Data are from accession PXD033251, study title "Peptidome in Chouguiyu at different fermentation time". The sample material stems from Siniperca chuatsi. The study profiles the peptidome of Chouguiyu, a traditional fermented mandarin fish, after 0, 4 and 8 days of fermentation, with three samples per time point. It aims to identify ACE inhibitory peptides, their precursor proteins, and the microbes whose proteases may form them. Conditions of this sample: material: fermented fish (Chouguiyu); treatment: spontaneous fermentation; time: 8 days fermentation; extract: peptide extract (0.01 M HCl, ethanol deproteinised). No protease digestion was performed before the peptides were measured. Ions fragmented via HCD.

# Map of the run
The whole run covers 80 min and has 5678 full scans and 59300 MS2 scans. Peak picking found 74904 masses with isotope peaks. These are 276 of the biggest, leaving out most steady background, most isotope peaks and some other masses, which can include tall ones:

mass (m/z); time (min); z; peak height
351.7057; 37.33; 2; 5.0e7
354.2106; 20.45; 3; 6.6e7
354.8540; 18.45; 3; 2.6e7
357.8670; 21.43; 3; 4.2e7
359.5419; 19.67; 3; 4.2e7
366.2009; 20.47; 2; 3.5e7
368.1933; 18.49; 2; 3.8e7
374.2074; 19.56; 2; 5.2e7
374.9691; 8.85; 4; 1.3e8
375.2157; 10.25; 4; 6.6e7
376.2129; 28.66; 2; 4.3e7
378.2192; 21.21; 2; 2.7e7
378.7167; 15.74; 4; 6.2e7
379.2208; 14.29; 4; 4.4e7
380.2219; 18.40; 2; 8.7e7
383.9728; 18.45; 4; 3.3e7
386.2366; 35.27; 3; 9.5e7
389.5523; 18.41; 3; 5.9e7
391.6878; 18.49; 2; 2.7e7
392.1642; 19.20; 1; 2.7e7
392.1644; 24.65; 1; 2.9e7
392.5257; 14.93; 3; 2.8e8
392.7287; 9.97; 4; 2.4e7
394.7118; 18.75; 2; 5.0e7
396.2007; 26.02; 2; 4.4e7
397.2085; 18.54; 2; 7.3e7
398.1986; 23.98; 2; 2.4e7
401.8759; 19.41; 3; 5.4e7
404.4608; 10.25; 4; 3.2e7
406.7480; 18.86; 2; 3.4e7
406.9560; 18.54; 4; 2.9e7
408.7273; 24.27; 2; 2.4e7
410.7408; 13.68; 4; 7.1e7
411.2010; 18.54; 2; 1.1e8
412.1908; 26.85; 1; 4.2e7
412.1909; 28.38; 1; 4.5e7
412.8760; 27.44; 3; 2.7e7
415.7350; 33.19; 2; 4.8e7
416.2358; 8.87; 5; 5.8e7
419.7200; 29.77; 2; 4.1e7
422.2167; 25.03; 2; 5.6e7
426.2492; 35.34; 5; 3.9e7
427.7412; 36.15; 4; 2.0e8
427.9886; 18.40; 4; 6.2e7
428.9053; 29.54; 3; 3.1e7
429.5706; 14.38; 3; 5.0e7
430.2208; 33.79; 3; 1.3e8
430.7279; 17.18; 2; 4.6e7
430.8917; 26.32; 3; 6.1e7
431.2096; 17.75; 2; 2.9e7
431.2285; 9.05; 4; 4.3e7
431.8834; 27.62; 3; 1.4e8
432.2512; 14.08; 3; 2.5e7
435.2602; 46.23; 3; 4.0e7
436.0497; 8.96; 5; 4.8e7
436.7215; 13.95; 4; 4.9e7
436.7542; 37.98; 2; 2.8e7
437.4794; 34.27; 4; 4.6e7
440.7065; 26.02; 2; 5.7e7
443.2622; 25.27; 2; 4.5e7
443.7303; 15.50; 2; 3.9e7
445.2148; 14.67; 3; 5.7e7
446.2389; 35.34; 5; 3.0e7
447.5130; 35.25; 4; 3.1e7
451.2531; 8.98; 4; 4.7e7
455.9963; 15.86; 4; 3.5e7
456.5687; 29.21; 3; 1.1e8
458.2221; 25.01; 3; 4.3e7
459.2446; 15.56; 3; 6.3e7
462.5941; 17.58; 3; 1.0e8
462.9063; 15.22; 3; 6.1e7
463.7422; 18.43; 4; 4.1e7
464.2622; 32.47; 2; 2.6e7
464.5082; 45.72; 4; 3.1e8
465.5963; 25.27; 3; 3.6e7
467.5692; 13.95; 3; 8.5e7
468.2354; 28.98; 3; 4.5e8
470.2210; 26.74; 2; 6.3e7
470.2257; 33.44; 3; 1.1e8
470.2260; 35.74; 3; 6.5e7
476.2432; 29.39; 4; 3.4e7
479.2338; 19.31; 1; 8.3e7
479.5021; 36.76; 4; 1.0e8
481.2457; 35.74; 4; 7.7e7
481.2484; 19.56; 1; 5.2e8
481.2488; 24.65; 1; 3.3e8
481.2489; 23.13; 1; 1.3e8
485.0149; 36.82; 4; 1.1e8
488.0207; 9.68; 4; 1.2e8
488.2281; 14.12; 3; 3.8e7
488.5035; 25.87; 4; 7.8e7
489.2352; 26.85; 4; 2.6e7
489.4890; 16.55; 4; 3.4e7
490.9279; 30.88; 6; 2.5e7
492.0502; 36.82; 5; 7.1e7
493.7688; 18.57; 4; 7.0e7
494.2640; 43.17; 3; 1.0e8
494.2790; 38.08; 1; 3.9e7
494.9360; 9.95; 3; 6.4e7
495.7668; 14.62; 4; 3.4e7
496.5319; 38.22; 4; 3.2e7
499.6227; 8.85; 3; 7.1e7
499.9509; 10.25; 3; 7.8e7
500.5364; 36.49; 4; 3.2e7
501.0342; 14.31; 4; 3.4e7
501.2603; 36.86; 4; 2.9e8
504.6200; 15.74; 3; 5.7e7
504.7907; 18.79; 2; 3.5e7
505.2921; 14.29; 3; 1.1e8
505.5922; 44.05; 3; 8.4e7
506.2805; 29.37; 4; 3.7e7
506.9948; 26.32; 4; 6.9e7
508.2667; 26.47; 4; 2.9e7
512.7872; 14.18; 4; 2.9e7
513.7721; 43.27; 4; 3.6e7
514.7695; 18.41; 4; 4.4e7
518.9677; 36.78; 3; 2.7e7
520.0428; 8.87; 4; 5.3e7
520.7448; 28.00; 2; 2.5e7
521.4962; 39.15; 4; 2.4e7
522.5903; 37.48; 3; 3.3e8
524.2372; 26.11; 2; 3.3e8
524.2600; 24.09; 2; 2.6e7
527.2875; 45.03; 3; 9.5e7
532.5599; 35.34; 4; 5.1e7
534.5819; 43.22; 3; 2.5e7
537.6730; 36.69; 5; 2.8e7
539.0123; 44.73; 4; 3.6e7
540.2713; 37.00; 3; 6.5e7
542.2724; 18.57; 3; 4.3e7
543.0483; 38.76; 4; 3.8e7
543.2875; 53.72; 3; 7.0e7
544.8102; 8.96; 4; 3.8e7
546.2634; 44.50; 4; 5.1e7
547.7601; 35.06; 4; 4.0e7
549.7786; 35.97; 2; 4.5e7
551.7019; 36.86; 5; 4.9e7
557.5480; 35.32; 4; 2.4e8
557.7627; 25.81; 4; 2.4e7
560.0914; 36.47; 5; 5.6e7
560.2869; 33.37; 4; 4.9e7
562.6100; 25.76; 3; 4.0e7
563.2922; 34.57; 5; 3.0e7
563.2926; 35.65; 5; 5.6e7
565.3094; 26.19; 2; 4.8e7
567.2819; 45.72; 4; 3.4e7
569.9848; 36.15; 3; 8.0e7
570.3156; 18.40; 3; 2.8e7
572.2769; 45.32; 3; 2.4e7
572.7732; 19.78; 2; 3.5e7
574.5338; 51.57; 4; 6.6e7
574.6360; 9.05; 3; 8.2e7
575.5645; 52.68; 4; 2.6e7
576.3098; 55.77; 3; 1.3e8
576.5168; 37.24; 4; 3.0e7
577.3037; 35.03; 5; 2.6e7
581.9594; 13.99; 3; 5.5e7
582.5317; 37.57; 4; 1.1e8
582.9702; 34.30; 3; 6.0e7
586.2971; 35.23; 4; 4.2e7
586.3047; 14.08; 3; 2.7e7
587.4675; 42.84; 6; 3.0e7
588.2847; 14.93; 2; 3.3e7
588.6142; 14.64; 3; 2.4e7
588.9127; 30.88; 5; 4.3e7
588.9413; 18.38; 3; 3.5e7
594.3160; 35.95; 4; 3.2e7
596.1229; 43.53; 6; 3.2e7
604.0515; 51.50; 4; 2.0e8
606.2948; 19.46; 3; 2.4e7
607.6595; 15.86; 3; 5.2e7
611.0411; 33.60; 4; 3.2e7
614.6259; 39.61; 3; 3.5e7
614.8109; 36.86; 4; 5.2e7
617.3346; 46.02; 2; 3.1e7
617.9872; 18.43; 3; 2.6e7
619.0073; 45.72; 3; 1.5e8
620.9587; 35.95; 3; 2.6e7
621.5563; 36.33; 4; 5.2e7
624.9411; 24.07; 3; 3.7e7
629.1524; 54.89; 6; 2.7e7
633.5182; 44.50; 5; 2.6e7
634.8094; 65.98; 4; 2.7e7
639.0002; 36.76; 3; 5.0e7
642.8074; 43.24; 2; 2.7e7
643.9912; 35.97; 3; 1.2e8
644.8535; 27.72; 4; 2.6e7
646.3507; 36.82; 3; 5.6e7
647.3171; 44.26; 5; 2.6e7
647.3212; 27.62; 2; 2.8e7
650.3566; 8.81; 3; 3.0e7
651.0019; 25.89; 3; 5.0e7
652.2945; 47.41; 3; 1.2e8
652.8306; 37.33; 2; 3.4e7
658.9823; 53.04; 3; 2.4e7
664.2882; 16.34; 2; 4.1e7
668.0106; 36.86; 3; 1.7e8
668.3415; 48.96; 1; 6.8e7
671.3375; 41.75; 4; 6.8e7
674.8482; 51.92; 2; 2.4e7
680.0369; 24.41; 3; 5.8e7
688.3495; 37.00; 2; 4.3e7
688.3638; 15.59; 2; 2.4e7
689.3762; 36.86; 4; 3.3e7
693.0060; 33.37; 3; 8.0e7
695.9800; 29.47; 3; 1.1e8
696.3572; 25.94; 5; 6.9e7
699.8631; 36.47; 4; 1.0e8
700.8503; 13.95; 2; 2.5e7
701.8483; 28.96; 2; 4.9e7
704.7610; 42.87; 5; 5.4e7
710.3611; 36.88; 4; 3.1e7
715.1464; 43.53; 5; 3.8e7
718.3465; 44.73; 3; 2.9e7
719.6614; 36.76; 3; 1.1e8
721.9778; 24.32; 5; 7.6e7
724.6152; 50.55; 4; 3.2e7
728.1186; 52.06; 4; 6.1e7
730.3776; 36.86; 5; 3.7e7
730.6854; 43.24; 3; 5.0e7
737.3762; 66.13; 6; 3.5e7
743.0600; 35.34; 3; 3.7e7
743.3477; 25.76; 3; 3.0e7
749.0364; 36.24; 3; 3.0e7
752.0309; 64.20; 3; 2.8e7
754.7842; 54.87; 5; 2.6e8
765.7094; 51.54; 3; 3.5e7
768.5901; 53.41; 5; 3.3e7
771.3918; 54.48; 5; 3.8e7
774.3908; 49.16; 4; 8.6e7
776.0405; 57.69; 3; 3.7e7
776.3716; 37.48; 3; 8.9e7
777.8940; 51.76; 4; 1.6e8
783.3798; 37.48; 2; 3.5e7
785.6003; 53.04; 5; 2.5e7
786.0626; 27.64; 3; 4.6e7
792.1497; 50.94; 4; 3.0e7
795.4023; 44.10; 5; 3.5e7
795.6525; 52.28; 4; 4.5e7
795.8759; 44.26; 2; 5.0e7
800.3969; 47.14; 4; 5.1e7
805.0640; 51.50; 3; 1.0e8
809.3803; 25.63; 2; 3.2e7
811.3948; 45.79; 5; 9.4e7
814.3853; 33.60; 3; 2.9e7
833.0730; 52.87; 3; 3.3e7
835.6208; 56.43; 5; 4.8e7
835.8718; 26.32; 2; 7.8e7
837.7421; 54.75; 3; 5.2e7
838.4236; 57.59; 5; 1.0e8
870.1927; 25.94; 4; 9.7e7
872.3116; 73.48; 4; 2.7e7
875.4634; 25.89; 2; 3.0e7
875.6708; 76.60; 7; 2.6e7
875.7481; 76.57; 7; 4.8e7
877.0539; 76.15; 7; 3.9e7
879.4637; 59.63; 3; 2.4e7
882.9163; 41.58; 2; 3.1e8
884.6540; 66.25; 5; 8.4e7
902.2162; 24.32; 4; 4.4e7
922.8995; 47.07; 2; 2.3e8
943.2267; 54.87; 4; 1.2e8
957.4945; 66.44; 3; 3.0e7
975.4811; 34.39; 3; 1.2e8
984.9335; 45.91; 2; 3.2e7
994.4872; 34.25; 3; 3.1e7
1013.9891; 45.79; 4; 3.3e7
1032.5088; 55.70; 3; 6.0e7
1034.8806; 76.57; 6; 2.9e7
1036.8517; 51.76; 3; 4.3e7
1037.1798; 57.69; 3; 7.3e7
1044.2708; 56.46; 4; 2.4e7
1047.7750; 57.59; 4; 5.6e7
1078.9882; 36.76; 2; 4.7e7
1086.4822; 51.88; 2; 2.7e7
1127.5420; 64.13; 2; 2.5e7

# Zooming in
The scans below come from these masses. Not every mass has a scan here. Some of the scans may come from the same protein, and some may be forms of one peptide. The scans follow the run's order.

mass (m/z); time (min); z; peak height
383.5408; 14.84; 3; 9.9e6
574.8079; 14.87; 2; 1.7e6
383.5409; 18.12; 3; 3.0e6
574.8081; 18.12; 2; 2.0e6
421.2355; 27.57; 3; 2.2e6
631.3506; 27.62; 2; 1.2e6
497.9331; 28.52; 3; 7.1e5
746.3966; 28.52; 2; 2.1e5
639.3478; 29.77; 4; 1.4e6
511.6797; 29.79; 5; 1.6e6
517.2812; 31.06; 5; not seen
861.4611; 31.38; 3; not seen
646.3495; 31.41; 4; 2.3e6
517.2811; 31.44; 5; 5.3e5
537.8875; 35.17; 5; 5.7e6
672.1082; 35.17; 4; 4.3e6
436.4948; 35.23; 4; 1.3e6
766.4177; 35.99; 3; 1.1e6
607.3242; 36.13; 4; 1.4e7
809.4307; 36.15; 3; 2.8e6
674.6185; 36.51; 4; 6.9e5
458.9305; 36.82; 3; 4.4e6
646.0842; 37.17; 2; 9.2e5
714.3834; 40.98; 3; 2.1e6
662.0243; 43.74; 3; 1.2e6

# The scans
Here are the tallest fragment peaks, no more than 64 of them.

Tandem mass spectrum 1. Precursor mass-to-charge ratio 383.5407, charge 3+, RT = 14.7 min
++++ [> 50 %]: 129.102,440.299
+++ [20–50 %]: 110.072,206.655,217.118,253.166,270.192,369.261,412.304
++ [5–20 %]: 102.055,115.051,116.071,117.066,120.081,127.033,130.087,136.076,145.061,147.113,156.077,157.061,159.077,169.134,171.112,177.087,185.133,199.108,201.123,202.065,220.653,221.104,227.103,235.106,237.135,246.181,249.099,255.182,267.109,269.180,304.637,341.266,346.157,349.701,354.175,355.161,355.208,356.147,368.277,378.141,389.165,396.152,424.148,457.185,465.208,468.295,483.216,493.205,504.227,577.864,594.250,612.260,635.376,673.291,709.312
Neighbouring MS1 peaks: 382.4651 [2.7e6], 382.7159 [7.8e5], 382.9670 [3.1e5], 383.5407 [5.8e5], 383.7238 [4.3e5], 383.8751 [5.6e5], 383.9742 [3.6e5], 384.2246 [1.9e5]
Identified fragments: y2 = 217.118 | y3 = 354.175 | y4 = 483.216 | y5 = 612.260 | y6 = 709.312 | y6^2+ = 355.161 | b2 = 270.192 | b3 = 369.261 | b3^2+ = 185.133 | b4 = 440.299 | b4^2+ = 220.653 | b5^2+ = 269.180 | y1-H2O = 102.055 | y2-H2O = 199.108 | y4-H2O = 465.208 | y5-H2O = 594.250 | y6-H2O^2+ = 346.157 | b2-NH3 = 253.166 | a3 = 341.266 | a4 = 412.304 | VA internal = 171.112 | PE internal = 227.103 | EH-H2O internal = 249.099 | EH internal = 267.109 | PEE internal = 356.147 | EEH-H2O internal = 378.141 | EEH internal = 396.152 | PEEH internal = 493.205 | imm(H) = 110.072
Putative peptide: LRVAPEEHPT
Assignment confidence: 0.99
Source protein: Skeletal muscle alpha-actin (Q6TKP3, Siniperca chuatsi)

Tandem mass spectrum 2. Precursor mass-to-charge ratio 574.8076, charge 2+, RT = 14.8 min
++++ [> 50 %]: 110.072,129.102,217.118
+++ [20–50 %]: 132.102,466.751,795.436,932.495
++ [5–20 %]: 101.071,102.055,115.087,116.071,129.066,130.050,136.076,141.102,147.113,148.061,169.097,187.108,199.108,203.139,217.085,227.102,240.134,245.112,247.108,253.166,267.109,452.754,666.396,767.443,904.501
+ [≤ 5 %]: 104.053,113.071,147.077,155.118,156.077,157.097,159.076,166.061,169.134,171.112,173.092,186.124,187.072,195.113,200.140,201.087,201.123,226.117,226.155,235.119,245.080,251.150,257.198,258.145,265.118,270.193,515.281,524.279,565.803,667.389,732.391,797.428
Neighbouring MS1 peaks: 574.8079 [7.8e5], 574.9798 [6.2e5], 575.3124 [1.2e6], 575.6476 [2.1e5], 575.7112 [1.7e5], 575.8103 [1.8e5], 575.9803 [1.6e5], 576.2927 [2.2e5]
Identified fragments: y2 = 217.118 | b2 = 270.193 | b6 = 666.396 | b7 = 795.436 | b8 = 932.495 | b8^2+ = 466.751 | b9^2+ = 515.281 | y1-H2O = 102.055 | y2-H2O = 199.108 | b2-NH3 = 253.166 | a7 = 767.443 | a8 = 904.501 | parent-H2O^2+ = 565.803 | AP-CO internal = 141.102 | AP internal = 169.097 | VA internal = 171.112 | PE internal = 227.102 | HP internal = 235.119 | EH internal = 267.109 | imm(H) = 110.072
Putative peptide: LRVAPEEHPT
Assignment confidence: 0.98
Source protein: Skeletal muscle alpha-actin (Q6TKP3, Siniperca chuatsi)

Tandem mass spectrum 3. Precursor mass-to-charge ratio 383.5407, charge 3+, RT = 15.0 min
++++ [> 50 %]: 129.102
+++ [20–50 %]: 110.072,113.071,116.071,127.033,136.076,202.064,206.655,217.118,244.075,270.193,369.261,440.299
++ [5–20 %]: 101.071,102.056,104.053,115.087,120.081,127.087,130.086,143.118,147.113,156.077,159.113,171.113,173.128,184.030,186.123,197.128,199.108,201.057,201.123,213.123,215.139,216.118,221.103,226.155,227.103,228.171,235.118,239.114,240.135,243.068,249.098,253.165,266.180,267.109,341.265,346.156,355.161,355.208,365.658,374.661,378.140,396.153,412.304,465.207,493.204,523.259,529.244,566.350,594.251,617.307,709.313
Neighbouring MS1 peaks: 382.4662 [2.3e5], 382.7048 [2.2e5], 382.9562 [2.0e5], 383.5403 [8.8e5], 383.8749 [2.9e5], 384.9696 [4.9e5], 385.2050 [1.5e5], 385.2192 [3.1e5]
The same precursor as scan 1 and at about the same time. Recurring here: that scan's b2, b3, b4, y2, y6 and y6^2+.
Identified fragments: y2 = 217.118 | y6 = 709.313 | y6^2+ = 355.161 | b2 = 270.193 | b3 = 369.261 | b4 = 440.299 | y1-H2O = 102.056 | y2-H2O = 199.108 | y4-H2O = 465.207 | y5-H2O = 594.251 | y6-H2O^2+ = 346.156 | b2-NH3 = 253.165 | b2-NH3^2+ = 127.087 | a3 = 341.265 | a4 = 412.304 | EEH-H2O internal = 378.140 | EEH internal = 396.153 | PEEH internal = 493.204 | imm(H) = 110.072
Putative peptide: LRVAPEEHPT
Assignment confidence: 0.90
Source protein: Skeletal muscle alpha-actin (Q6TKP3, Siniperca chuatsi)

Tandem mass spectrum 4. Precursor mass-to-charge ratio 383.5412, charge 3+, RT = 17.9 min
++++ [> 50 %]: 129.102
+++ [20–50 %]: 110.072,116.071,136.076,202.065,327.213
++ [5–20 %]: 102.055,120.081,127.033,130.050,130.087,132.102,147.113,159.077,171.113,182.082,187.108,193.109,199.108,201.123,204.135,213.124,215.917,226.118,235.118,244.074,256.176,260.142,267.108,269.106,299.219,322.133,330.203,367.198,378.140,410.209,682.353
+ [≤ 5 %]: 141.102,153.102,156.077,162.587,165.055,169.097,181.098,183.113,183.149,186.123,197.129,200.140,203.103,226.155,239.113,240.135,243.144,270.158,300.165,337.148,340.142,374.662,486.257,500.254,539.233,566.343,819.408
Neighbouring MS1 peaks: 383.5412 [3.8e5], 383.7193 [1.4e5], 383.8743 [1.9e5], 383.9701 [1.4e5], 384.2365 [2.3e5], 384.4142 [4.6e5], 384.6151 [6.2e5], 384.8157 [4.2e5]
Identified fragments: y1 = 132.102 | y3 = 330.203 | b2 = 256.176 | b3 = 327.213 | b6 = 682.353 | b7 = 819.408 | b7^2+ = 410.209 | b2-NH3^2+ = 120.081 | b9-H2O^2+ = 500.254 | a3 = 299.219 | imm(E) = 102.055 | imm(H) = 110.072
Putative peptide: RVAPEEHPTL
Assignment confidence: 0.98
Source protein: Skeletal muscle alpha-actin (Q6TKP3, Siniperca chuatsi)

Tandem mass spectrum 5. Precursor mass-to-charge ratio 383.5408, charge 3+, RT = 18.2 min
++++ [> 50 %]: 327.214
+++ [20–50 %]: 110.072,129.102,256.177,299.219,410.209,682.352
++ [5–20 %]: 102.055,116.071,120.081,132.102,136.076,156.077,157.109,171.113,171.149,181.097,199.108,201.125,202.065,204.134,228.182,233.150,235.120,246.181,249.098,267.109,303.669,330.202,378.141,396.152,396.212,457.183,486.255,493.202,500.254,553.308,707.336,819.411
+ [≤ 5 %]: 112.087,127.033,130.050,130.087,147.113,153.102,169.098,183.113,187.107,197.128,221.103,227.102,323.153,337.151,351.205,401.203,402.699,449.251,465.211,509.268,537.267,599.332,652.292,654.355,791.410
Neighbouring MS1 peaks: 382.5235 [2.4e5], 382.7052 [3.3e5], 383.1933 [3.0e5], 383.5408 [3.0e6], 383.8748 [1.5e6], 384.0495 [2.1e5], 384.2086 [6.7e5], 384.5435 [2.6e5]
The same precursor as scan 4 and at about the same time. The peaks in common include that scan's b2, b3, b6, b7, b7^2+, y1 and y3.
Identified fragments: y1 = 132.102 | y2 = 233.150 | y3 = 330.202 | b2 = 256.177 | b3 = 327.214 | b5 = 553.308 | b6 = 682.352 | b7 = 819.411 | b7^2+ = 410.209 | y4-H2O = 449.251 | y6-H2O = 707.336 | y7-H2O^2+ = 402.699 | b2-NH3^2+ = 120.081 | b7-H2O^2+ = 401.203 | b9-H2O^2+ = 500.254 | a2 = 228.182 | a3 = 299.219 | a6 = 654.355 | a7 = 791.410 | AP internal = 169.098 | VA internal = 171.113 | PT-H2O internal = 181.097 | PT internal = 199.108 | PE internal = 227.102 | HP internal = 235.120 | EH-H2O internal = 249.098 | EH internal = 267.109 | EEH-H2O internal = 378.141 | EEH internal = 396.152 | EHPT internal = 465.211 | PEEH internal = 493.202 | imm(E) = 102.055 | imm(H) = 110.072 | imm(R-NH3) = 112.087
Putative peptide: RVAPEEHPTL
Assignment confidence: 0.99
Source protein: Skeletal muscle alpha-actin (Q6TKP3, Siniperca chuatsi)

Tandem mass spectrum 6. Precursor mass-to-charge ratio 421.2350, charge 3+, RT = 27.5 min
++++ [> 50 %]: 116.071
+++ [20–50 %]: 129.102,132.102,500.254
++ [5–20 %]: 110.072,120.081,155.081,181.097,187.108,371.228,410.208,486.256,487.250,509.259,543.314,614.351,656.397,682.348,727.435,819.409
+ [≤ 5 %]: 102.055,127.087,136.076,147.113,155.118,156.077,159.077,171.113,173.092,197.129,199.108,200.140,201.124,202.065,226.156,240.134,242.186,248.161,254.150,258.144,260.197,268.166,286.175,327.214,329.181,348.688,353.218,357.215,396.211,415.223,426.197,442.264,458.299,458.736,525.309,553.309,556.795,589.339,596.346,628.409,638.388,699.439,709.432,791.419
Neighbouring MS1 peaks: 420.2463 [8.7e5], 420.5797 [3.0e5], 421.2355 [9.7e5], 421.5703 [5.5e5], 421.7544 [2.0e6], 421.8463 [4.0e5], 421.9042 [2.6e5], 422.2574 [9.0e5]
Against scan 4, the neutral mass is about 113.08 Da heavier. Shared peaks include scan 4's b3, b6, b7, b7^2+ and y1.
Identified fragments: y1 = 132.102 | b3 = 327.214 | b5 = 553.309 | b6 = 682.348 | b7 = 819.409 | b7^2+ = 410.208 | b8^2+ = 458.736 | b9^2+ = 509.259 | b2-NH3^2+ = 120.081 | b9-H2O^2+ = 500.254 | b10-H2O^2+ = 556.795 | a7 = 791.419 | VAP internal = 268.166 | imm(E) = 102.055 | imm(H) = 110.072
Putative peptide: RVAPEEHPTLL
Assignment confidence: 0.99
Source protein: Skeletal muscle alpha-actin (Q6TKP3, Siniperca chuatsi)

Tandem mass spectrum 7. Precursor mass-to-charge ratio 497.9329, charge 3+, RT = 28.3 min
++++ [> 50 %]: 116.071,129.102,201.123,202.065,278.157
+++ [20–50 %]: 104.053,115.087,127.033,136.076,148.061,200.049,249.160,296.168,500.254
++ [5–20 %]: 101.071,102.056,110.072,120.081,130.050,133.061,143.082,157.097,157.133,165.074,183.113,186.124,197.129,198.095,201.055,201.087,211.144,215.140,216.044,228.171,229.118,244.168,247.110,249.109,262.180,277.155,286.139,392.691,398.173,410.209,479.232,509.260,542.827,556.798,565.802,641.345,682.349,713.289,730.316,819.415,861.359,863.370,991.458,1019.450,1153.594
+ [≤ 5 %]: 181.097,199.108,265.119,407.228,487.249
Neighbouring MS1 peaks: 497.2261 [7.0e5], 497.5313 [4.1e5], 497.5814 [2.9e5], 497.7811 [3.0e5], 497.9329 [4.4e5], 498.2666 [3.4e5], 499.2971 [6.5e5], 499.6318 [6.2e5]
Compared with scan 6, the neutral mass is about 230.09 Da heavier. Recurring here: scan 6's b6, b7, b7^2+ and b9^2+.
Identified fragments: y1 = 148.061 | y2 = 249.109 | b5^2+ = 277.155 | b6 = 682.349 | b7 = 819.415 | b7^2+ = 410.209 | b9^2+ = 509.260 | b10^2+ = 565.802 | y1-H2O = 130.050 | b2-NH3^2+ = 120.081 | b9-H2O^2+ = 500.254 | b10-H2O^2+ = 556.798 | imm(E) = 102.056 | imm(H) = 110.072
Putative peptide: RVAPEEHPTLLTE
Assignment confidence: 0.99
Source protein: Skeletal muscle alpha-actin (Q6TKP3, Siniperca chuatsi)

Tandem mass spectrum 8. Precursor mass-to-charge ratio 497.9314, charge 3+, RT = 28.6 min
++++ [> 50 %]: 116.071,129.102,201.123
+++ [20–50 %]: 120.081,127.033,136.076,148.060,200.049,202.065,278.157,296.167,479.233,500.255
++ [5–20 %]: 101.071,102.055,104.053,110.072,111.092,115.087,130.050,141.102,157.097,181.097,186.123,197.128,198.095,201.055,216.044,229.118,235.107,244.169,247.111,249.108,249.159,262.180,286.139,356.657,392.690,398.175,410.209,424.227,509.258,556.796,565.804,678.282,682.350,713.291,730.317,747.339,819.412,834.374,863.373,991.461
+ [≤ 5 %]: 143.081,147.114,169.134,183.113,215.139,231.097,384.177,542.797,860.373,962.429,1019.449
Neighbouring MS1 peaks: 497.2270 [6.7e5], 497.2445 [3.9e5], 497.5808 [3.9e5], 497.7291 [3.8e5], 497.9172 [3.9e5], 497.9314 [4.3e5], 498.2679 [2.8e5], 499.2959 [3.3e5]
Same precursor as scan 7 and at about the same time. Shared peaks include that scan's b6, b7, b7^2+, b9^2+, b10^2+, y1 and y2.
Identified fragments: y1 = 148.060 | y2 = 249.108 | b6 = 682.350 | b7 = 819.412 | b7^2+ = 410.209 | b9^2+ = 509.258 | b10^2+ = 565.804 | y1-H2O = 130.050 | y2-H2O = 231.097 | b2-NH3^2+ = 120.081 | b9-H2O^2+ = 500.255 | b10-H2O^2+ = 556.796 | imm(E) = 102.055 | imm(H) = 110.072
Putative peptide: RVAPEEHPTLLTE
Assignment confidence: 0.99
Source protein: Skeletal muscle alpha-actin (Q6TKP3, Siniperca chuatsi)

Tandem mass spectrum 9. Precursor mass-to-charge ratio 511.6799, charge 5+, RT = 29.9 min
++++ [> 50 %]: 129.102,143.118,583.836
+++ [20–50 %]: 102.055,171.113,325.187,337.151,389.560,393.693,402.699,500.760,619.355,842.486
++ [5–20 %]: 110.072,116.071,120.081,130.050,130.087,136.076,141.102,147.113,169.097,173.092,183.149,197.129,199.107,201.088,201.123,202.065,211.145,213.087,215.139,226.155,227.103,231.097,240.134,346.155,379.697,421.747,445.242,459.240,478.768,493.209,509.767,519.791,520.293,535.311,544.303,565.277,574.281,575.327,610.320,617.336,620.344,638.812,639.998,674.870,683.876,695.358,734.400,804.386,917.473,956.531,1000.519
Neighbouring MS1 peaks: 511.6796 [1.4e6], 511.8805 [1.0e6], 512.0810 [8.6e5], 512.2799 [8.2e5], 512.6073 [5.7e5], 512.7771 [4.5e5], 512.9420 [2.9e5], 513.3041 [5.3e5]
Identified fragments: y1 = 147.113 | y5 = 617.336 | y7 = 842.486 | y7^2+ = 421.747 | y8 = 956.531 | y8^2+ = 478.768 | y9^2+ = 535.311 | y10^2+ = 583.836 | y10^3+ = 389.560 | y11^2+ = 619.355 | y12^2+ = 683.876 | y13^2+ = 734.400 | b2 = 171.113 | y1-H2O = 129.102 | y1-NH3 = 130.087 | y10-NH3^2+ = 575.327 | y12-H2O^2+ = 674.870 | a2 = 143.118 | AP-CO internal = 141.102 | AP internal = 169.097 | EA-CO internal = 173.092 | PL-CO internal = 183.149 | TL-H2O internal = 197.129 | PT internal = 199.107 | EA internal = 201.088 | PL internal = 211.145 | TE-H2O internal = 213.087 | TL internal = 215.139 | PK internal = 226.155 | PE internal = 227.103 | TE internal = 231.097 | PLN internal = 325.187 | imm(E) = 102.055 | imm(H) = 110.072
Putative peptide: VAPEEHPTLLTEAPLNPKANREK
Assignment confidence: 0.90
Source protein: Skeletal muscle alpha-actin (Q6TKP3, Siniperca chuatsi)

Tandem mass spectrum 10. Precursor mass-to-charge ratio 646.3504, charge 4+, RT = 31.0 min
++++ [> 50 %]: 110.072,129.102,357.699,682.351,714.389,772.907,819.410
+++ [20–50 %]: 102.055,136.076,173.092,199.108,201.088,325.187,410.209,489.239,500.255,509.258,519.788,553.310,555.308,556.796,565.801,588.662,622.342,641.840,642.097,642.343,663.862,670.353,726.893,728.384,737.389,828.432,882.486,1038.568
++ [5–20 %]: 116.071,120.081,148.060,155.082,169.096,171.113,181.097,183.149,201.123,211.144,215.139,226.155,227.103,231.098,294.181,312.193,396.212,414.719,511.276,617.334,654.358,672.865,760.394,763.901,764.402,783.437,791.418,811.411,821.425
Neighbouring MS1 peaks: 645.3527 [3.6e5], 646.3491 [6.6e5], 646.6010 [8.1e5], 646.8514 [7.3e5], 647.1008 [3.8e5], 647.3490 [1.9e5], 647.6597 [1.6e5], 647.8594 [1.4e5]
Against scan 7, the neutral mass is about 1090.60 Da heavier. Shared peaks include that scan's b6, b7, b7^2+, b9^2+, b10^2+ and y1.
Identified fragments: y1 = 148.060 | y4 = 489.239 | y5 = 617.334 | y6 = 714.389 | y6^2+ = 357.699 | y7 = 828.432 | y7^2+ = 414.719 | y9 = 1038.568 | y9^2+ = 519.788 | y10^2+ = 555.308 | y12^2+ = 670.353 | y13^2+ = 726.893 | y14^2+ = 783.437 | y16^2+ = 882.486 | y16^3+ = 588.662 | b5 = 553.310 | b6 = 682.351 | b7 = 819.410 | b7^2+ = 410.209 | b9^2+ = 509.258 | b10^2+ = 565.801 | b11^2+ = 622.342 | b12^2+ = 672.865 | b13^2+ = 737.389 | b14^2+ = 772.907 | b15^2+ = 821.425 | y7-NH3 = 811.411 | y9-NH3^2+ = 511.276 | b2-NH3^2+ = 120.081 | b9-H2O^2+ = 500.255 | b10-H2O^2+ = 556.796 | b12-H2O^2+ = 663.862 | b13-H2O^2+ = 728.384 | b14-H2O^2+ = 763.901 | a6 = 654.358 | a7 = 791.418 | parent-H2O^4+ = 641.840 | AP internal = 169.096 | VA internal = 171.113 | EA-CO internal = 173.092 | PT-H2O internal = 181.097 | PL-CO internal = 183.149 | PT internal = 199.108 | EA internal = 201.088 | PL internal = 211.144 | TL internal = 215.139 | PK internal = 226.155 | PE internal = 227.103 | TE internal = 231.098 | PTL-H2O internal = 294.181 | PTL internal = 312.193 | PLN internal = 325.187 | imm(E) = 102.055 | imm(H) = 110.072 | b14-H2O^2+ 13C = 764.402
Putative peptide: RVAPEEHPTLLTEAPLNPKANRE
Assignment confidence: 0.99
Source protein: Skeletal muscle alpha-actin (Q6TKP3, Siniperca chuatsi)

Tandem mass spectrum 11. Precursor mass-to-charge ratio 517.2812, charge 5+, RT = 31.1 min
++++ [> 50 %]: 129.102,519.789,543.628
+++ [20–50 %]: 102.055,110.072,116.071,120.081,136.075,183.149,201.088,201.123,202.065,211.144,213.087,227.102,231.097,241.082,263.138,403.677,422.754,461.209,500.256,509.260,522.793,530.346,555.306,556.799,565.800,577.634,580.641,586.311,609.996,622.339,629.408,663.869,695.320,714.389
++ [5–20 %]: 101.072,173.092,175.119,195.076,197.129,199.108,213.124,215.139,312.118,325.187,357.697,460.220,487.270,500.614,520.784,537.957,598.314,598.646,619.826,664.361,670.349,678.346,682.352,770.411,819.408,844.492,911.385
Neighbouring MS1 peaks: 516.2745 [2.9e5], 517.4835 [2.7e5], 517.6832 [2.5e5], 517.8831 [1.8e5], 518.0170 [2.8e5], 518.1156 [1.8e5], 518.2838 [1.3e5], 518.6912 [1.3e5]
The same neutral mass as scan 10, at another charge and at about the same time. Recurring here: that scan's b9^2+, b10^2+, b11^2+, y6, y6^2+, y9^2+, y10^2+ and y12^2+.
Identified fragments: y6 = 714.389 | y6^2+ = 357.697 | y9^2+ = 519.789 | y10^2+ = 555.306 | y11^2+ = 619.826 | y12^2+ = 670.349 | b6 = 682.352 | b7 = 819.408 | b9^2+ = 509.260 | b10^2+ = 565.800 | b11^2+ = 622.339 | b2-NH3^2+ = 120.081 | b9-H2O^2+ = 500.256 | b10-H2O^2+ = 556.799 | b12-H2O^2+ = 663.869 | PLN internal = 325.187 | imm(E) = 102.055 | imm(H) = 110.072
Putative peptide: RVAPEEHPTLLTEAPLNPKANRE
Assignment confidence: 0.90
Source protein: Skeletal muscle alpha-actin (Q6TKP3, Siniperca chuatsi)

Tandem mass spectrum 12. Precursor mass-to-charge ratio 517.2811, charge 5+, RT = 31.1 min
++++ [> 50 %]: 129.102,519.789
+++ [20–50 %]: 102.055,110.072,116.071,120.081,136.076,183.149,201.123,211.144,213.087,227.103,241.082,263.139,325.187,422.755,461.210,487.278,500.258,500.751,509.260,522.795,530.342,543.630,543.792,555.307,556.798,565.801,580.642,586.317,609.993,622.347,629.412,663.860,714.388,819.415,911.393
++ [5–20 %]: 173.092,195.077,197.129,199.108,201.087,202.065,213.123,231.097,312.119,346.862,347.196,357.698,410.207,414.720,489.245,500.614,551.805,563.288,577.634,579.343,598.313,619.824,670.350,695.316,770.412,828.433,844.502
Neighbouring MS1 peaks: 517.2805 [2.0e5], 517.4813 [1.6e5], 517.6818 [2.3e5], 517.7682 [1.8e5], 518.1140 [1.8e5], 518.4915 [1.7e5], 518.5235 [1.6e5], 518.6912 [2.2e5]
Same precursor as scan 11 and at about the same time. The peaks in common include that scan's b10^2+, b11^2+, y6, y6^2+, y9^2+, y10^2+, y11^2+ and y12^2+.
Identified fragments: y4 = 489.245 | y6 = 714.388 | y6^2+ = 357.698 | y7 = 828.433 | y7^2+ = 414.720 | y9^2+ = 519.789 | y9^3+ = 346.862 | y10^2+ = 555.307 | y11^2+ = 619.824 | y12^2+ = 670.350 | b7 = 819.415 | b7^2+ = 410.207 | b9^2+ = 509.260 | b10^2+ = 565.801 | b11^2+ = 622.347 | b2-NH3^2+ = 120.081 | b9-H2O^2+ = 500.258 | b9-NH3^2+ = 500.751 | b10-H2O^2+ = 556.798 | b12-H2O^2+ = 663.860 | PLN internal = 325.187 | imm(E) = 102.055 | imm(H) = 110.072 | y9^3+ 13C = 347.196
Putative peptide: RVAPEEHPTLLTEAPLNPKANRE
Assignment confidence: 0.90
Source protein: Skeletal muscle alpha-actin (Q6TKP3, Siniperca chuatsi)

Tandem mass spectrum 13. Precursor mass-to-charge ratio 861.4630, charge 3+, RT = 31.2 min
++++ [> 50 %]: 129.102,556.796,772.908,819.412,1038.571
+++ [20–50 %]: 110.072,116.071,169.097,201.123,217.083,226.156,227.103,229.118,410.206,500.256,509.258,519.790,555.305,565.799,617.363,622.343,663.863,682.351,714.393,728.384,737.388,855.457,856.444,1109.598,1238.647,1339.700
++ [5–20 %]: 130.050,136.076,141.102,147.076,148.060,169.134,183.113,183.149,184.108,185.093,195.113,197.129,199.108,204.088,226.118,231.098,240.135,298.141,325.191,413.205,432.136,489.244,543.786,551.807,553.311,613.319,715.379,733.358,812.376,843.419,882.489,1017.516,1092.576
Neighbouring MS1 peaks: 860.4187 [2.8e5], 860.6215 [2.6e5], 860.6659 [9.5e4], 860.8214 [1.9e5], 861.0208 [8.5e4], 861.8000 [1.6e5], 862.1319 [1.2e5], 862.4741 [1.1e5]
The same neutral mass as scan 12, in a different charge state and at about the same time. The peaks in common include that scan's b7^2+, b9^2+, b10^2+, b11^2+, y4, y6, y9^2+ and y10^2+.
Identified fragments: y1 = 148.060 | y4 = 489.244 | y6 = 714.393 | y9 = 1038.571 | y9^2+ = 519.790 | y10 = 1109.598 | y10^2+ = 555.305 | y11 = 1238.647 | y12 = 1339.700 | y16^2+ = 882.489 | b5 = 553.311 | b6 = 682.351 | b7 = 819.412 | b7^2+ = 410.206 | b9 = 1017.516 | b9^2+ = 509.258 | b10^2+ = 565.799 | b11^2+ = 622.343 | b13^2+ = 737.388 | b14^2+ = 772.908 | y1-H2O = 130.050 | y10-NH3 = 1092.576 | b9-H2O^2+ = 500.256 | b10-H2O^2+ = 556.796 | b12-H2O^2+ = 663.863 | b13-H2O^2+ = 728.384 | parent-H2O^3+ = 855.457 | AP-CO internal = 141.102 | AP internal = 169.097 | PT internal = 199.108 | PK internal = 226.156 | PE internal = 227.103 | TE internal = 231.098 | APE internal = 298.141 | imm(H) = 110.072
Putative peptide: RVAPEEHPTLLTEAPLNPKANRE
Assignment confidence: 0.99
Source protein: Skeletal muscle alpha-actin (Q6TKP3, Siniperca chuatsi)

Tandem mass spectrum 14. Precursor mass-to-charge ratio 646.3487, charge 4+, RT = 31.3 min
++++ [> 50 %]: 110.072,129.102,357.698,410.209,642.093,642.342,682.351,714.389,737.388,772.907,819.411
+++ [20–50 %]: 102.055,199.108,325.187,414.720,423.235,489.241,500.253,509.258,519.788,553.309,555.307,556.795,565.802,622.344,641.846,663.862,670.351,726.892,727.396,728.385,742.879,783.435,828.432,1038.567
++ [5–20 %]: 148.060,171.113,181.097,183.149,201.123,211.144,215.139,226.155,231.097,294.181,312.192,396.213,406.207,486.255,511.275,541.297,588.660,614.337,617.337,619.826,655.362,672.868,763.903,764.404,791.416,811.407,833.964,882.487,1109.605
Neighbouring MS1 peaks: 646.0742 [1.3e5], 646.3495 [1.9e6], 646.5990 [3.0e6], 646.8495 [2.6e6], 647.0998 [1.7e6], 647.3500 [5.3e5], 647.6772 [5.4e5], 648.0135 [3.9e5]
Same neutral mass as scan 13, in a different charge state and at about the same time. The peaks in common include scan 13's y1, y4, y6, y9, y9^2+, y10, y10^2+ and y16^2+.
Identified fragments: y1 = 148.060 | y4 = 489.241 | y5 = 617.337 | y6 = 714.389 | y6^2+ = 357.698 | y7 = 828.432 | y7^2+ = 414.720 | y9 = 1038.567 | y9^2+ = 519.788 | y10 = 1109.605 | y10^2+ = 555.307 | y11^2+ = 619.826 | y12^2+ = 670.351 | y13^2+ = 726.892 | y14^2+ = 783.435 | y15^2+ = 833.964 | y16^2+ = 882.487 | y16^3+ = 588.660 | b5 = 553.309 | b6 = 682.351 | b7 = 819.411 | b7^2+ = 410.209 | b9^2+ = 509.258 | b10^2+ = 565.802 | b11^2+ = 622.344 | b12^2+ = 672.868 | b13^2+ = 737.388 | b14^2+ = 772.907 | y7-NH3 = 811.407 | y7-NH3^2+ = 406.207 | y9-NH3^2+ = 511.275 | b9-H2O^2+ = 500.253 | b10-H2O^2+ = 556.795 | b12-H2O^2+ = 663.862 | b13-H2O^2+ = 728.385 | b14-H2O^2+ = 763.903 | a7 = 791.416 | parent-H2O^4+ = 641.846 | parent-NH3^4+ = 642.093 | VA internal = 171.113 | PT-H2O internal = 181.097 | PL-CO internal = 183.149 | PT internal = 199.108 | PL internal = 211.144 | TL internal = 215.139 | PK internal = 226.155 | TE internal = 231.097 | PTL-H2O internal = 294.181 | PTL internal = 312.192 | PLN internal = 325.187 | PTLLTE internal = 655.362 | imm(E) = 102.055 | imm(H) = 110.072 | parent-NH3^4+ 13C = 642.342 | y13^2+ 13C = 727.396 | b14-H2O^2+ 13C = 764.404
Putative peptide: RVAPEEHPTLLTEAPLNPKANRE
Assignment confidence: 0.99
Source protein: Skeletal muscle alpha-actin (Q6TKP3, Siniperca chuatsi)

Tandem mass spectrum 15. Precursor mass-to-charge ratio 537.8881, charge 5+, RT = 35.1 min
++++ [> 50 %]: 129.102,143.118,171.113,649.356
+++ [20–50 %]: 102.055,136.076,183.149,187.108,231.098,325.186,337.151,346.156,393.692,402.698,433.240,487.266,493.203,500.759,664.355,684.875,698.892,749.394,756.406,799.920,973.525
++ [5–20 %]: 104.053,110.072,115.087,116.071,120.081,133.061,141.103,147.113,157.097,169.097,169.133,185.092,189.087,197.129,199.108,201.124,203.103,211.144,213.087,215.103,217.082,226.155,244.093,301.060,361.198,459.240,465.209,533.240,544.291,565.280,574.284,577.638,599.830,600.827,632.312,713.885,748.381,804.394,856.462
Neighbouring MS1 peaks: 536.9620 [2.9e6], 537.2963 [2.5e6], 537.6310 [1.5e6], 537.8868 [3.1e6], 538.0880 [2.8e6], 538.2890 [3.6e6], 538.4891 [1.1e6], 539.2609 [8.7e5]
Against scan 9, the neutral mass is about 131.04 Da heavier. Shared peaks include that scan's b2. Moved by the same mass, divided by the ion's charge: scan 9's y5 to 748.381 (y6 here), y7 to 973.525 (y8 here), y7^2+ to 487.266 (y8^2+ here), y9^2+ to 600.827 (y10^2+ here), y10^2+ to 649.356 (y11^2+ here).
Identified fragments: y6 = 748.381 | y8 = 973.525 | y8^2+ = 487.266 | y10^2+ = 600.827 | y11^2+ = 649.356 | y11^3+ = 433.240 | y12^2+ = 684.875 | y13^2+ = 749.394 | y15^2+ = 856.462 | b2 = 171.113 | b10^2+ = 544.291 | b15^2+ = 799.920 | a2 = 143.118 | PLN internal = 325.186 | EHPT internal = 465.209 | PEEH internal = 493.203 | imm(E) = 102.055 | imm(M) = 104.053 | imm(H) = 110.072
Putative peptide: VAPEEHPTLLTEAPLNPKANREKM
Assignment confidence: 0.90
Source protein: Skeletal muscle alpha-actin (Q6TKP3, Siniperca chuatsi)

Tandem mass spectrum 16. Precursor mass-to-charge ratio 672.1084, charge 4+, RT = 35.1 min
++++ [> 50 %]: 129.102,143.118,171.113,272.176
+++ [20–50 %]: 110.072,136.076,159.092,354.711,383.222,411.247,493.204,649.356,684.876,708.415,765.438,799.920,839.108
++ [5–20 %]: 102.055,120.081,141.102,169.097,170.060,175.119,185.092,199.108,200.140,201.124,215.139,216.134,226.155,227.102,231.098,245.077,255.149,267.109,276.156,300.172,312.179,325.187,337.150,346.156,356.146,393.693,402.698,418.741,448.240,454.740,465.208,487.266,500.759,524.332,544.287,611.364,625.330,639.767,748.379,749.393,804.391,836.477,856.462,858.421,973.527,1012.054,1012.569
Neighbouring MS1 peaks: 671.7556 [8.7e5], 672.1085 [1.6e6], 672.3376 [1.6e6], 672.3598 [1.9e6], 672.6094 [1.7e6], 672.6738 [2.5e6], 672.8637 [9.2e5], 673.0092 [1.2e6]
The same neutral mass as scan 15, in a different charge state and at about the same time. Recurring here: scan 15's b15^2+, y6, y8, y8^2+, y11^2+, y12^2+, y13^2+ and y15^2+.
Identified fragments: y6 = 748.379 | y8 = 973.527 | y8^2+ = 487.266 | y11^2+ = 649.356 | y12^2+ = 684.876 | y13^2+ = 749.393 | y15^2+ = 856.462 | y18^2+ = 1012.054 | y22^3+ = 839.108 | b2 = 171.113 | b10^2+ = 544.287 | b15^2+ = 799.920 | a2 = 143.118 | PLN internal = 325.187 | PEE internal = 356.146 | EHPT internal = 465.208 | PEEH internal = 493.204 | imm(E) = 102.055 | imm(H) = 110.072
Putative peptide: VAPEEHPTLLTEAPLNPKANREKM
Assignment confidence: 0.90
Source protein: Skeletal muscle alpha-actin (Q6TKP3, Siniperca chuatsi)
Another precursor seems to contribute: WISKQEYDEAGPSIVHR (3+, m/z 672.34): y1 = 175.119 | b2 = 300.172 | y2 = 312.179 | y3 = 411.247 | y4 = 524.332 | y5 = 611.364 | y6 = 708.415 | y7 = 765.438 | y8 = 836.477

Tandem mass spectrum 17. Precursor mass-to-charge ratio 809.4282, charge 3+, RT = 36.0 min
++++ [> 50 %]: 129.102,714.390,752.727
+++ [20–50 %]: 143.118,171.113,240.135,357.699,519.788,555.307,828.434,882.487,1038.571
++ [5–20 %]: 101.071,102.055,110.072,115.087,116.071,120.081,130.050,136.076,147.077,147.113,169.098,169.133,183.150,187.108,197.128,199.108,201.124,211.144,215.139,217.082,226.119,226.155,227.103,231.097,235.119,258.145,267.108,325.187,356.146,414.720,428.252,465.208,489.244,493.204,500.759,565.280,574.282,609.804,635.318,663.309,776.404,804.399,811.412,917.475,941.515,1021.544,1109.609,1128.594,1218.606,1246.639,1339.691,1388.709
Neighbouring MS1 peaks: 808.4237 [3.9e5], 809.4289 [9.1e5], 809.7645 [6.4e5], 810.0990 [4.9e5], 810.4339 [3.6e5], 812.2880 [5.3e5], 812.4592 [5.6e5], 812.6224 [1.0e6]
Against scan 9, the neutral mass is about 128.10 Da lighter. Shared peaks include scan 9's b2. Shifted by that mass, divided by the ion's charge: that scan's y5 to 489.244 (y4 here), y7 to 714.390 (y6 here), y7^2+ to 357.699 (y6^2+ here), y8 to 828.434 (y7 here), y8^2+ to 414.720 (y7^2+ here).
Identified fragments: y4 = 489.244 | y6 = 714.390 | y6^2+ = 357.699 | y7 = 828.434 | y7^2+ = 414.720 | y8 = 941.515 | y9 = 1038.571 | y9^2+ = 519.788 | y10 = 1109.609 | y10^2+ = 555.307 | y12 = 1339.691 | y16^2+ = 882.487 | y20^2+ = 1128.594 | y20^3+ = 752.727 | y21^3+ = 776.404 | b2 = 171.113 | b6 = 663.309 | b13 = 1388.709 | y1-H2O = 130.050 | y7-NH3 = 811.412 | y9-NH3 = 1021.544 | a2 = 143.118 | a6 = 635.318 | AP internal = 169.098 | PL-CO internal = 183.150 | TL-H2O internal = 197.128 | PT internal = 199.108 | PL internal = 211.144 | TL internal = 215.139 | PK internal = 226.155 | PE internal = 227.103 | TE internal = 231.097 | HP internal = 235.119 | EH internal = 267.108 | PLN internal = 325.187 | PEE internal = 356.146 | EHPT internal = 465.208 | PEEH internal = 493.204 | imm(E) = 102.055 | imm(H) = 110.072
Putative peptide: VAPEEHPTLLTEAPLNPKANRE
Assignment confidence: 0.90
Source protein: Skeletal muscle alpha-actin (Q6TKP3, Siniperca chuatsi)

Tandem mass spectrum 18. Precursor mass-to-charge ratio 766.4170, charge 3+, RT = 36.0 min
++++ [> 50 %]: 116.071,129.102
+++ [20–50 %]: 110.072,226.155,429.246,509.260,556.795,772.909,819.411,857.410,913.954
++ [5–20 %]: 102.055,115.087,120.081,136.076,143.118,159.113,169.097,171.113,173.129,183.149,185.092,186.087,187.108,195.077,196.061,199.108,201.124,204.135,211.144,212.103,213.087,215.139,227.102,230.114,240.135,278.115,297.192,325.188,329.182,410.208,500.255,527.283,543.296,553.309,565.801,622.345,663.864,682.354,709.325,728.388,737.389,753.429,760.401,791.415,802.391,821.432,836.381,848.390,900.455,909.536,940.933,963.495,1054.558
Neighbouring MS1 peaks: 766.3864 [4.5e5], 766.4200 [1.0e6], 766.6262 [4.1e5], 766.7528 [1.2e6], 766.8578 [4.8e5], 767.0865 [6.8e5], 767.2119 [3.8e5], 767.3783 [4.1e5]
Relative to scan 14, the neutral mass is about 285.14 Da lighter. Recurring here: that scan's b6, b7, b7^2+, b9^2+, b10^2+, b11^2+, b13^2+ and b14^2+. Moved by the same mass: that scan's y6 to 429.246 (y4 here), y7 to 543.296 (y5 here), y9 to 753.429 (y7 here).
Identified fragments: y4 = 429.246 | y5 = 543.296 | y7 = 753.429 | y10 = 1054.558 | b5 = 553.309 | b6 = 682.354 | b7 = 819.411 | b7^2+ = 410.208 | b9^2+ = 509.260 | b10^2+ = 565.801 | b11^2+ = 622.345 | b13^2+ = 737.389 | b14^2+ = 772.909 | b15^2+ = 821.432 | y2-H2O = 186.087 | b2-NH3^2+ = 120.081 | b7-NH3 = 802.391 | b9-H2O^2+ = 500.255 | b10-H2O^2+ = 556.795 | b12-H2O^2+ = 663.864 | b13-H2O^2+ = 728.388 | a7 = 791.415 | parent-H2O^3+ = 760.401 | PKA internal = 297.192 | PLN internal = 325.188 | imm(E) = 102.055 | imm(H) = 110.072
Putative peptide: RVAPEEHPTLLTEAPLNPKAN
Assignment confidence: 0.99
Source protein: Skeletal muscle alpha-actin (Q6TKP3, Siniperca chuatsi)

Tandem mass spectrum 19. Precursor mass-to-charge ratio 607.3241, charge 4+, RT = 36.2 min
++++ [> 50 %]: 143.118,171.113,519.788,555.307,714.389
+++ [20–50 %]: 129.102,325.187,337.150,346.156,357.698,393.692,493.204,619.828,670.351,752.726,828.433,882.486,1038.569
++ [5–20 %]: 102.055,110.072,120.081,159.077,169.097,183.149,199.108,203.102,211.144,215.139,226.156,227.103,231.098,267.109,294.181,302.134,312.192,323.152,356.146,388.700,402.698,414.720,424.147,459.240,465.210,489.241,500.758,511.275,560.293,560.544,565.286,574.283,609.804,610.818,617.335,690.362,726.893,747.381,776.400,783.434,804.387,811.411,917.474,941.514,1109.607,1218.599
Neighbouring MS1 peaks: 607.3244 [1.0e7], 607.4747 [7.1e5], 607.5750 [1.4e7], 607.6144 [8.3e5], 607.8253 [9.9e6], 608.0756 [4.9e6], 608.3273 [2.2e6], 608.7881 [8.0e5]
Same neutral mass as scan 17, at another charge and at about the same time. Shared peaks include that scan's y8, y9, y9^2+, y10, y10^2+, y16^2+, y20^3+ and y21^3+.
Identified fragments: y4 = 489.241 | y5 = 617.335 | y6 = 714.389 | y6^2+ = 357.698 | y7 = 828.433 | y7^2+ = 414.720 | y8 = 941.514 | y9 = 1038.569 | y9^2+ = 519.788 | y10 = 1109.607 | y10^2+ = 555.307 | y11^2+ = 619.828 | y12^2+ = 670.351 | y13^2+ = 726.893 | y14^2+ = 783.434 | y16^2+ = 882.486 | y20^3+ = 752.726 | y21^3+ = 776.400 | b2 = 171.113 | y7-NH3 = 811.411 | y9-NH3^2+ = 511.275 | y11-H2O^2+ = 610.818 | b6-H2O^2+ = 323.152 | a2 = 143.118 | AP internal = 169.097 | PL-CO internal = 183.149 | PT internal = 199.108 | TE-CO internal = 203.102 | PL internal = 211.144 | TL internal = 215.139 | PK internal = 226.156 | PE internal = 227.103 | TE internal = 231.098 | EH internal = 267.109 | PTL-H2O internal = 294.181 | TEA internal = 302.134 | PTL internal = 312.192 | PLN internal = 325.187 | PEE internal = 356.146 | EHPT internal = 465.210 | PEEH internal = 493.204 | imm(E) = 102.055 | imm(H) = 110.072
Putative peptide: VAPEEHPTLLTEAPLNPKANRE
Assignment confidence: 0.99
Source protein: Skeletal muscle alpha-actin (Q6TKP3, Siniperca chuatsi)

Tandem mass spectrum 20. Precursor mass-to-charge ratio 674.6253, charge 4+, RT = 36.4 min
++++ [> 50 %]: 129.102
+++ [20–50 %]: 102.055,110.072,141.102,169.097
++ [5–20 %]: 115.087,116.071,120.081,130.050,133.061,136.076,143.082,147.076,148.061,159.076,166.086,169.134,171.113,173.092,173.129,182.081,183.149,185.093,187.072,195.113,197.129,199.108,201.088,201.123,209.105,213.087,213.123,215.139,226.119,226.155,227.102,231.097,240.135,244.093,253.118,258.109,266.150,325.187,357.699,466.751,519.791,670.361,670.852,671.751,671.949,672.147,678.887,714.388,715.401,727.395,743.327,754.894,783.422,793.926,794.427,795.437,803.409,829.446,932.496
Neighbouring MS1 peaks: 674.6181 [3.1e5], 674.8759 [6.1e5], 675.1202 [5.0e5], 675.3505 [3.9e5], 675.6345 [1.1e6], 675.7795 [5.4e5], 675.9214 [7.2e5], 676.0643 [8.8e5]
Against scan 10, this peptide measures about 113.10 Da heavier. Recurring here: that scan's y1, y6, y6^2+, y9^2+ and y12^2+. Shifted by that mass, divided by the ion's charge: scan 10's b6 to 795.437 (b7 here), b7 to 932.496 (b8 here), b7^2+ to 466.751 (b8^2+ here), b11^2+ to 678.887 (b12^2+ here), b13^2+ to 793.926 (b14^2+ here).
Identified fragments: y1 = 148.061 | y6 = 714.388 | y6^2+ = 357.699 | y9^2+ = 519.791 | y12^2+ = 670.361 | b7 = 795.437 | b8 = 932.496 | b8^2+ = 466.751 | b12^2+ = 678.887 | b14^2+ = 793.926 | b15^2+ = 829.446 | y1-H2O = 130.050 | b6-NH3^2+ = 325.187 | imm(E) = 102.055 | imm(H) = 110.072 | b14^2+ 13C = 794.427
Putative peptide: LRVAPEEHPTLLTEAPLNPKANRE
Assignment confidence: 0.90
Source protein: Skeletal muscle alpha-actin (Q6TKP3, Siniperca chuatsi)

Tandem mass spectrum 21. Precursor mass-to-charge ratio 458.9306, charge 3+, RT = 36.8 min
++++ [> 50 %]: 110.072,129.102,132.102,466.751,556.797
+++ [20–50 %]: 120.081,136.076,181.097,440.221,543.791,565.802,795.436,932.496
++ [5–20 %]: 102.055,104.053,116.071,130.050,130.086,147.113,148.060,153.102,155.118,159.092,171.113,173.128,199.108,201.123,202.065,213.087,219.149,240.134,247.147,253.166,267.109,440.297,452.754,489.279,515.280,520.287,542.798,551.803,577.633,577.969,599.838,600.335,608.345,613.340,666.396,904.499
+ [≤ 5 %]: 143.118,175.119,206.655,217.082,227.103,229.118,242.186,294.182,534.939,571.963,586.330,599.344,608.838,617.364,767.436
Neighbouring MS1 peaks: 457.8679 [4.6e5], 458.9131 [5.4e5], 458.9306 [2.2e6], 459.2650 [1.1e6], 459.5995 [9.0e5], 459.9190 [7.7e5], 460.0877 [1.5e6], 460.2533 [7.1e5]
Relative to scan 6, the neutral mass is about 113.09 Da heavier. Shared peaks include scan 6's y1. Moved by the same mass, divided by the ion's charge: that scan's b3 to 440.297 (b4 here), b5 to 666.396 (b6 here), b6 to 795.436 (b7 here), b7 to 932.496 (b8 here), b7^2+ to 466.751 (b8^2+ here).
Identified fragments: y1 = 132.102 | b4 = 440.297 | b6 = 666.396 | b7 = 795.436 | b8 = 932.496 | b8^2+ = 466.751 | b9^2+ = 515.280 | b10^2+ = 565.802 | b2-NH3 = 253.166 | b10-H2O^2+ = 556.797 | b11-H2O^2+ = 613.340 | a8 = 904.499 | VA-CO internal = 143.118 | VA internal = 171.113 | PT-H2O internal = 181.097 | PT internal = 199.108 | PE internal = 227.103 | EH internal = 267.109 | imm(E) = 102.055 | imm(H) = 110.072
Putative peptide: LRVAPEEHPTLL
Assignment confidence: 0.99
Source protein: Skeletal muscle alpha-actin (Q6TKP3, Siniperca chuatsi)

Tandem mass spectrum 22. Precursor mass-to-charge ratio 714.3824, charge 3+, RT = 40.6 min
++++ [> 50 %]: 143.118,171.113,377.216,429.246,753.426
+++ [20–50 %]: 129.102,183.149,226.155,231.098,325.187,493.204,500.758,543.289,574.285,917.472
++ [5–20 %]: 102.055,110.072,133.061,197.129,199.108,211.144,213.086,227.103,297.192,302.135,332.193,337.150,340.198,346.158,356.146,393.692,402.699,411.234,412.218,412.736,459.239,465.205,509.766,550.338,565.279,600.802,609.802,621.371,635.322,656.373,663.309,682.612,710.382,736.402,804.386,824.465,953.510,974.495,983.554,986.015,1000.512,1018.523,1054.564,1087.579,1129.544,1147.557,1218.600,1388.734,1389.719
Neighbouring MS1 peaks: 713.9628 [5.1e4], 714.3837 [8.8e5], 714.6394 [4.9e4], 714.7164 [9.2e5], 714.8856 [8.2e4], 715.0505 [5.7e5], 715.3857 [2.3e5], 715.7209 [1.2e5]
Against scan 18, this peptide measures about 156.10 Da lighter. Recurring here: scan 18's y4, y5 and y7. Shifted by that mass: scan 18's b7 to 663.309 (b6 here).
Identified fragments: y1 = 133.061 | y3 = 332.193 | y4 = 429.246 | y5 = 543.289 | y6 = 656.373 | y7 = 753.426 | y7^2+ = 377.216 | y8 = 824.465 | y8^2+ = 412.736 | y9 = 953.510 | y18^2+ = 986.015 | b2 = 171.113 | b6 = 663.309 | b9 = 974.495 | b10 = 1087.579 | y4-H2O = 411.234 | y4-NH3 = 412.218 | y7-NH3 = 736.402 | a2 = 143.118 | PL-CO internal = 183.149 | PT internal = 199.108 | PL internal = 211.144 | TE-H2O internal = 213.086 | PK internal = 226.155 | PE internal = 227.103 | TE internal = 231.098 | PKA internal = 297.192 | TEA internal = 302.135 | PLN internal = 325.187 | NPK internal = 340.198 | PEE internal = 356.146 | PEEH internal = 493.204 | PLNPK internal = 550.338 | PLNPKA internal = 621.371 | imm(E) = 102.055 | imm(H) = 110.072
Putative peptide: VAPEEHPTLLTEAPLNPKAN
Assignment confidence: 0.99
Source protein: Skeletal muscle alpha-actin (Q6TKP3, Siniperca chuatsi)

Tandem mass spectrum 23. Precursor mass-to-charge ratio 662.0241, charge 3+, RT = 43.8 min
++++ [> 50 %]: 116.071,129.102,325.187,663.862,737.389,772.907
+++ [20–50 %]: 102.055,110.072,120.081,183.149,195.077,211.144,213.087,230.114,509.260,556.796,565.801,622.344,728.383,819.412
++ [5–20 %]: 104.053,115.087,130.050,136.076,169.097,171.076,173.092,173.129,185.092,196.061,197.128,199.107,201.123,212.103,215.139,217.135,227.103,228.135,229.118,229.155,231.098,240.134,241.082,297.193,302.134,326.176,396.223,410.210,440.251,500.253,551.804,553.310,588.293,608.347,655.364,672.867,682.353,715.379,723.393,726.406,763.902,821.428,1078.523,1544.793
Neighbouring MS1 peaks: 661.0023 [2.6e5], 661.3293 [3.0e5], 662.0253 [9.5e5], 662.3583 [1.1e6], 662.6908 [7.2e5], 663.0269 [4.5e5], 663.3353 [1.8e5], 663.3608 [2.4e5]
Against scan 18, this peptide measures about 313.18 Da lighter. Recurring here: scan 18's b7, b7^2+, b9^2+, b10^2+, b11^2+, b13^2+, b14^2+ and b15^2+. Moved by the same mass: scan 18's y4 to 116.071 (y1 here), y5 to 230.114 (y2 here), y7 to 440.251 (y4 here).
Identified fragments: y1 = 116.071 | y2 = 230.114 | y4 = 440.251 | b5 = 553.310 | b6 = 682.353 | b7 = 819.412 | b7^2+ = 410.210 | b9^2+ = 509.260 | b10^2+ = 565.801 | b11^2+ = 622.344 | b12^2+ = 672.867 | b13^2+ = 737.389 | b14^2+ = 772.907 | b15^2+ = 821.428 | y2-H2O = 212.103 | y2-NH3 = 213.087 | y3-H2O = 325.187 | b2-NH3^2+ = 120.081 | b9-H2O^2+ = 500.253 | b10-H2O^2+ = 556.796 | b12-H2O^2+ = 663.862 | b13-H2O^2+ = 728.383 | b14-H2O^2+ = 763.902 | AP internal = 169.097 | PL-CO internal = 183.149 | TL-H2O internal = 197.128 | PT internal = 199.107 | PL internal = 211.144 | TL internal = 215.139 | PE internal = 227.103 | LN internal = 228.135 | TE internal = 231.098 | TEA internal = 302.134 | APLN internal = 396.223 | PTLLTE internal = 655.364 | imm(E) = 102.055 | imm(H) = 110.072
Putative peptide: RVAPEEHPTLLTEAPLNP
Assignment confidence: 0.99
Source protein: Skeletal muscle alpha-actin (Q6TKP3, Siniperca chuatsi)

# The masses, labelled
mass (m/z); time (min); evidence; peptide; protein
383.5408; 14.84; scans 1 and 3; LRVAPEEHPT; Skeletal muscle alpha-actin (Q6TKP3)
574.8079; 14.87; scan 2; LRVAPEEHPT; Skeletal muscle alpha-actin (Q6TKP3)
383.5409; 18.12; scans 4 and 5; RVAPEEHPTL; Skeletal muscle alpha-actin (Q6TKP3)
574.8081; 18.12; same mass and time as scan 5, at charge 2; RVAPEEHPTL; Skeletal muscle alpha-actin (Q6TKP3)
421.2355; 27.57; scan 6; RVAPEEHPTLL; Skeletal muscle alpha-actin (Q6TKP3)
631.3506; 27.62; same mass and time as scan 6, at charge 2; RVAPEEHPTLL; Skeletal muscle alpha-actin (Q6TKP3)
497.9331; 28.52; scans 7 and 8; RVAPEEHPTLLTE; Skeletal muscle alpha-actin (Q6TKP3)
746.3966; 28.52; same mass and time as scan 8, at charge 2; RVAPEEHPTLLTE; Skeletal muscle alpha-actin (Q6TKP3)
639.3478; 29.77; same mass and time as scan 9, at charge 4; VAPEEHPTLLTEAPLNPKANREK; Skeletal muscle alpha-actin (Q6TKP3)
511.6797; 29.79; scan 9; VAPEEHPTLLTEAPLNPKANREK; Skeletal muscle alpha-actin (Q6TKP3)
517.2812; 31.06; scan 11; RVAPEEHPTLLTEAPLNPKANRE; Skeletal muscle alpha-actin (Q6TKP3)
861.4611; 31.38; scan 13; RVAPEEHPTLLTEAPLNPKANRE; Skeletal muscle alpha-actin (Q6TKP3)
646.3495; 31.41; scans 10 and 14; RVAPEEHPTLLTEAPLNPKANRE; Skeletal muscle alpha-actin (Q6TKP3)
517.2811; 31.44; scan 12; RVAPEEHPTLLTEAPLNPKANRE; Skeletal muscle alpha-actin (Q6TKP3)
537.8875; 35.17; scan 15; VAPEEHPTLLTEAPLNPKANREKM; Skeletal muscle alpha-actin (Q6TKP3)
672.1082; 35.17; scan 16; VAPEEHPTLLTEAPLNPKANREKM; Skeletal muscle alpha-actin (Q6TKP3)
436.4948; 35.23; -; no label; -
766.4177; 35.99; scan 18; RVAPEEHPTLLTEAPLNPKAN; Skeletal muscle alpha-actin (Q6TKP3)
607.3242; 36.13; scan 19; VAPEEHPTLLTEAPLNPKANRE; Skeletal muscle alpha-actin (Q6TKP3)
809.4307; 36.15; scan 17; VAPEEHPTLLTEAPLNPKANRE; Skeletal muscle alpha-actin (Q6TKP3)
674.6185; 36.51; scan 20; LRVAPEEHPTLLTEAPLNPKANRE; Skeletal muscle alpha-actin (Q6TKP3)
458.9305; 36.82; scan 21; LRVAPEEHPTLL; Skeletal muscle alpha-actin (Q6TKP3)
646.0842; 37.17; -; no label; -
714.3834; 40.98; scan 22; VAPEEHPTLLTEAPLNPKAN; Skeletal muscle alpha-actin (Q6TKP3)
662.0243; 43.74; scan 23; RVAPEEHPTLLTEAPLNP; Skeletal muscle alpha-actin (Q6TKP3)

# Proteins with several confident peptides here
- Scans 1, 2, 3, 4, 5, 6, 7, 8, 9, 10, 11, 12, 13, 14, 15, 16, 17, 18, 19, 20, 21, 22 and 23: 13 peptides of Skeletal muscle alpha-actin (Q6TKP3, Siniperca chuatsi). These scans cover residues 96-121 of its 377 residues.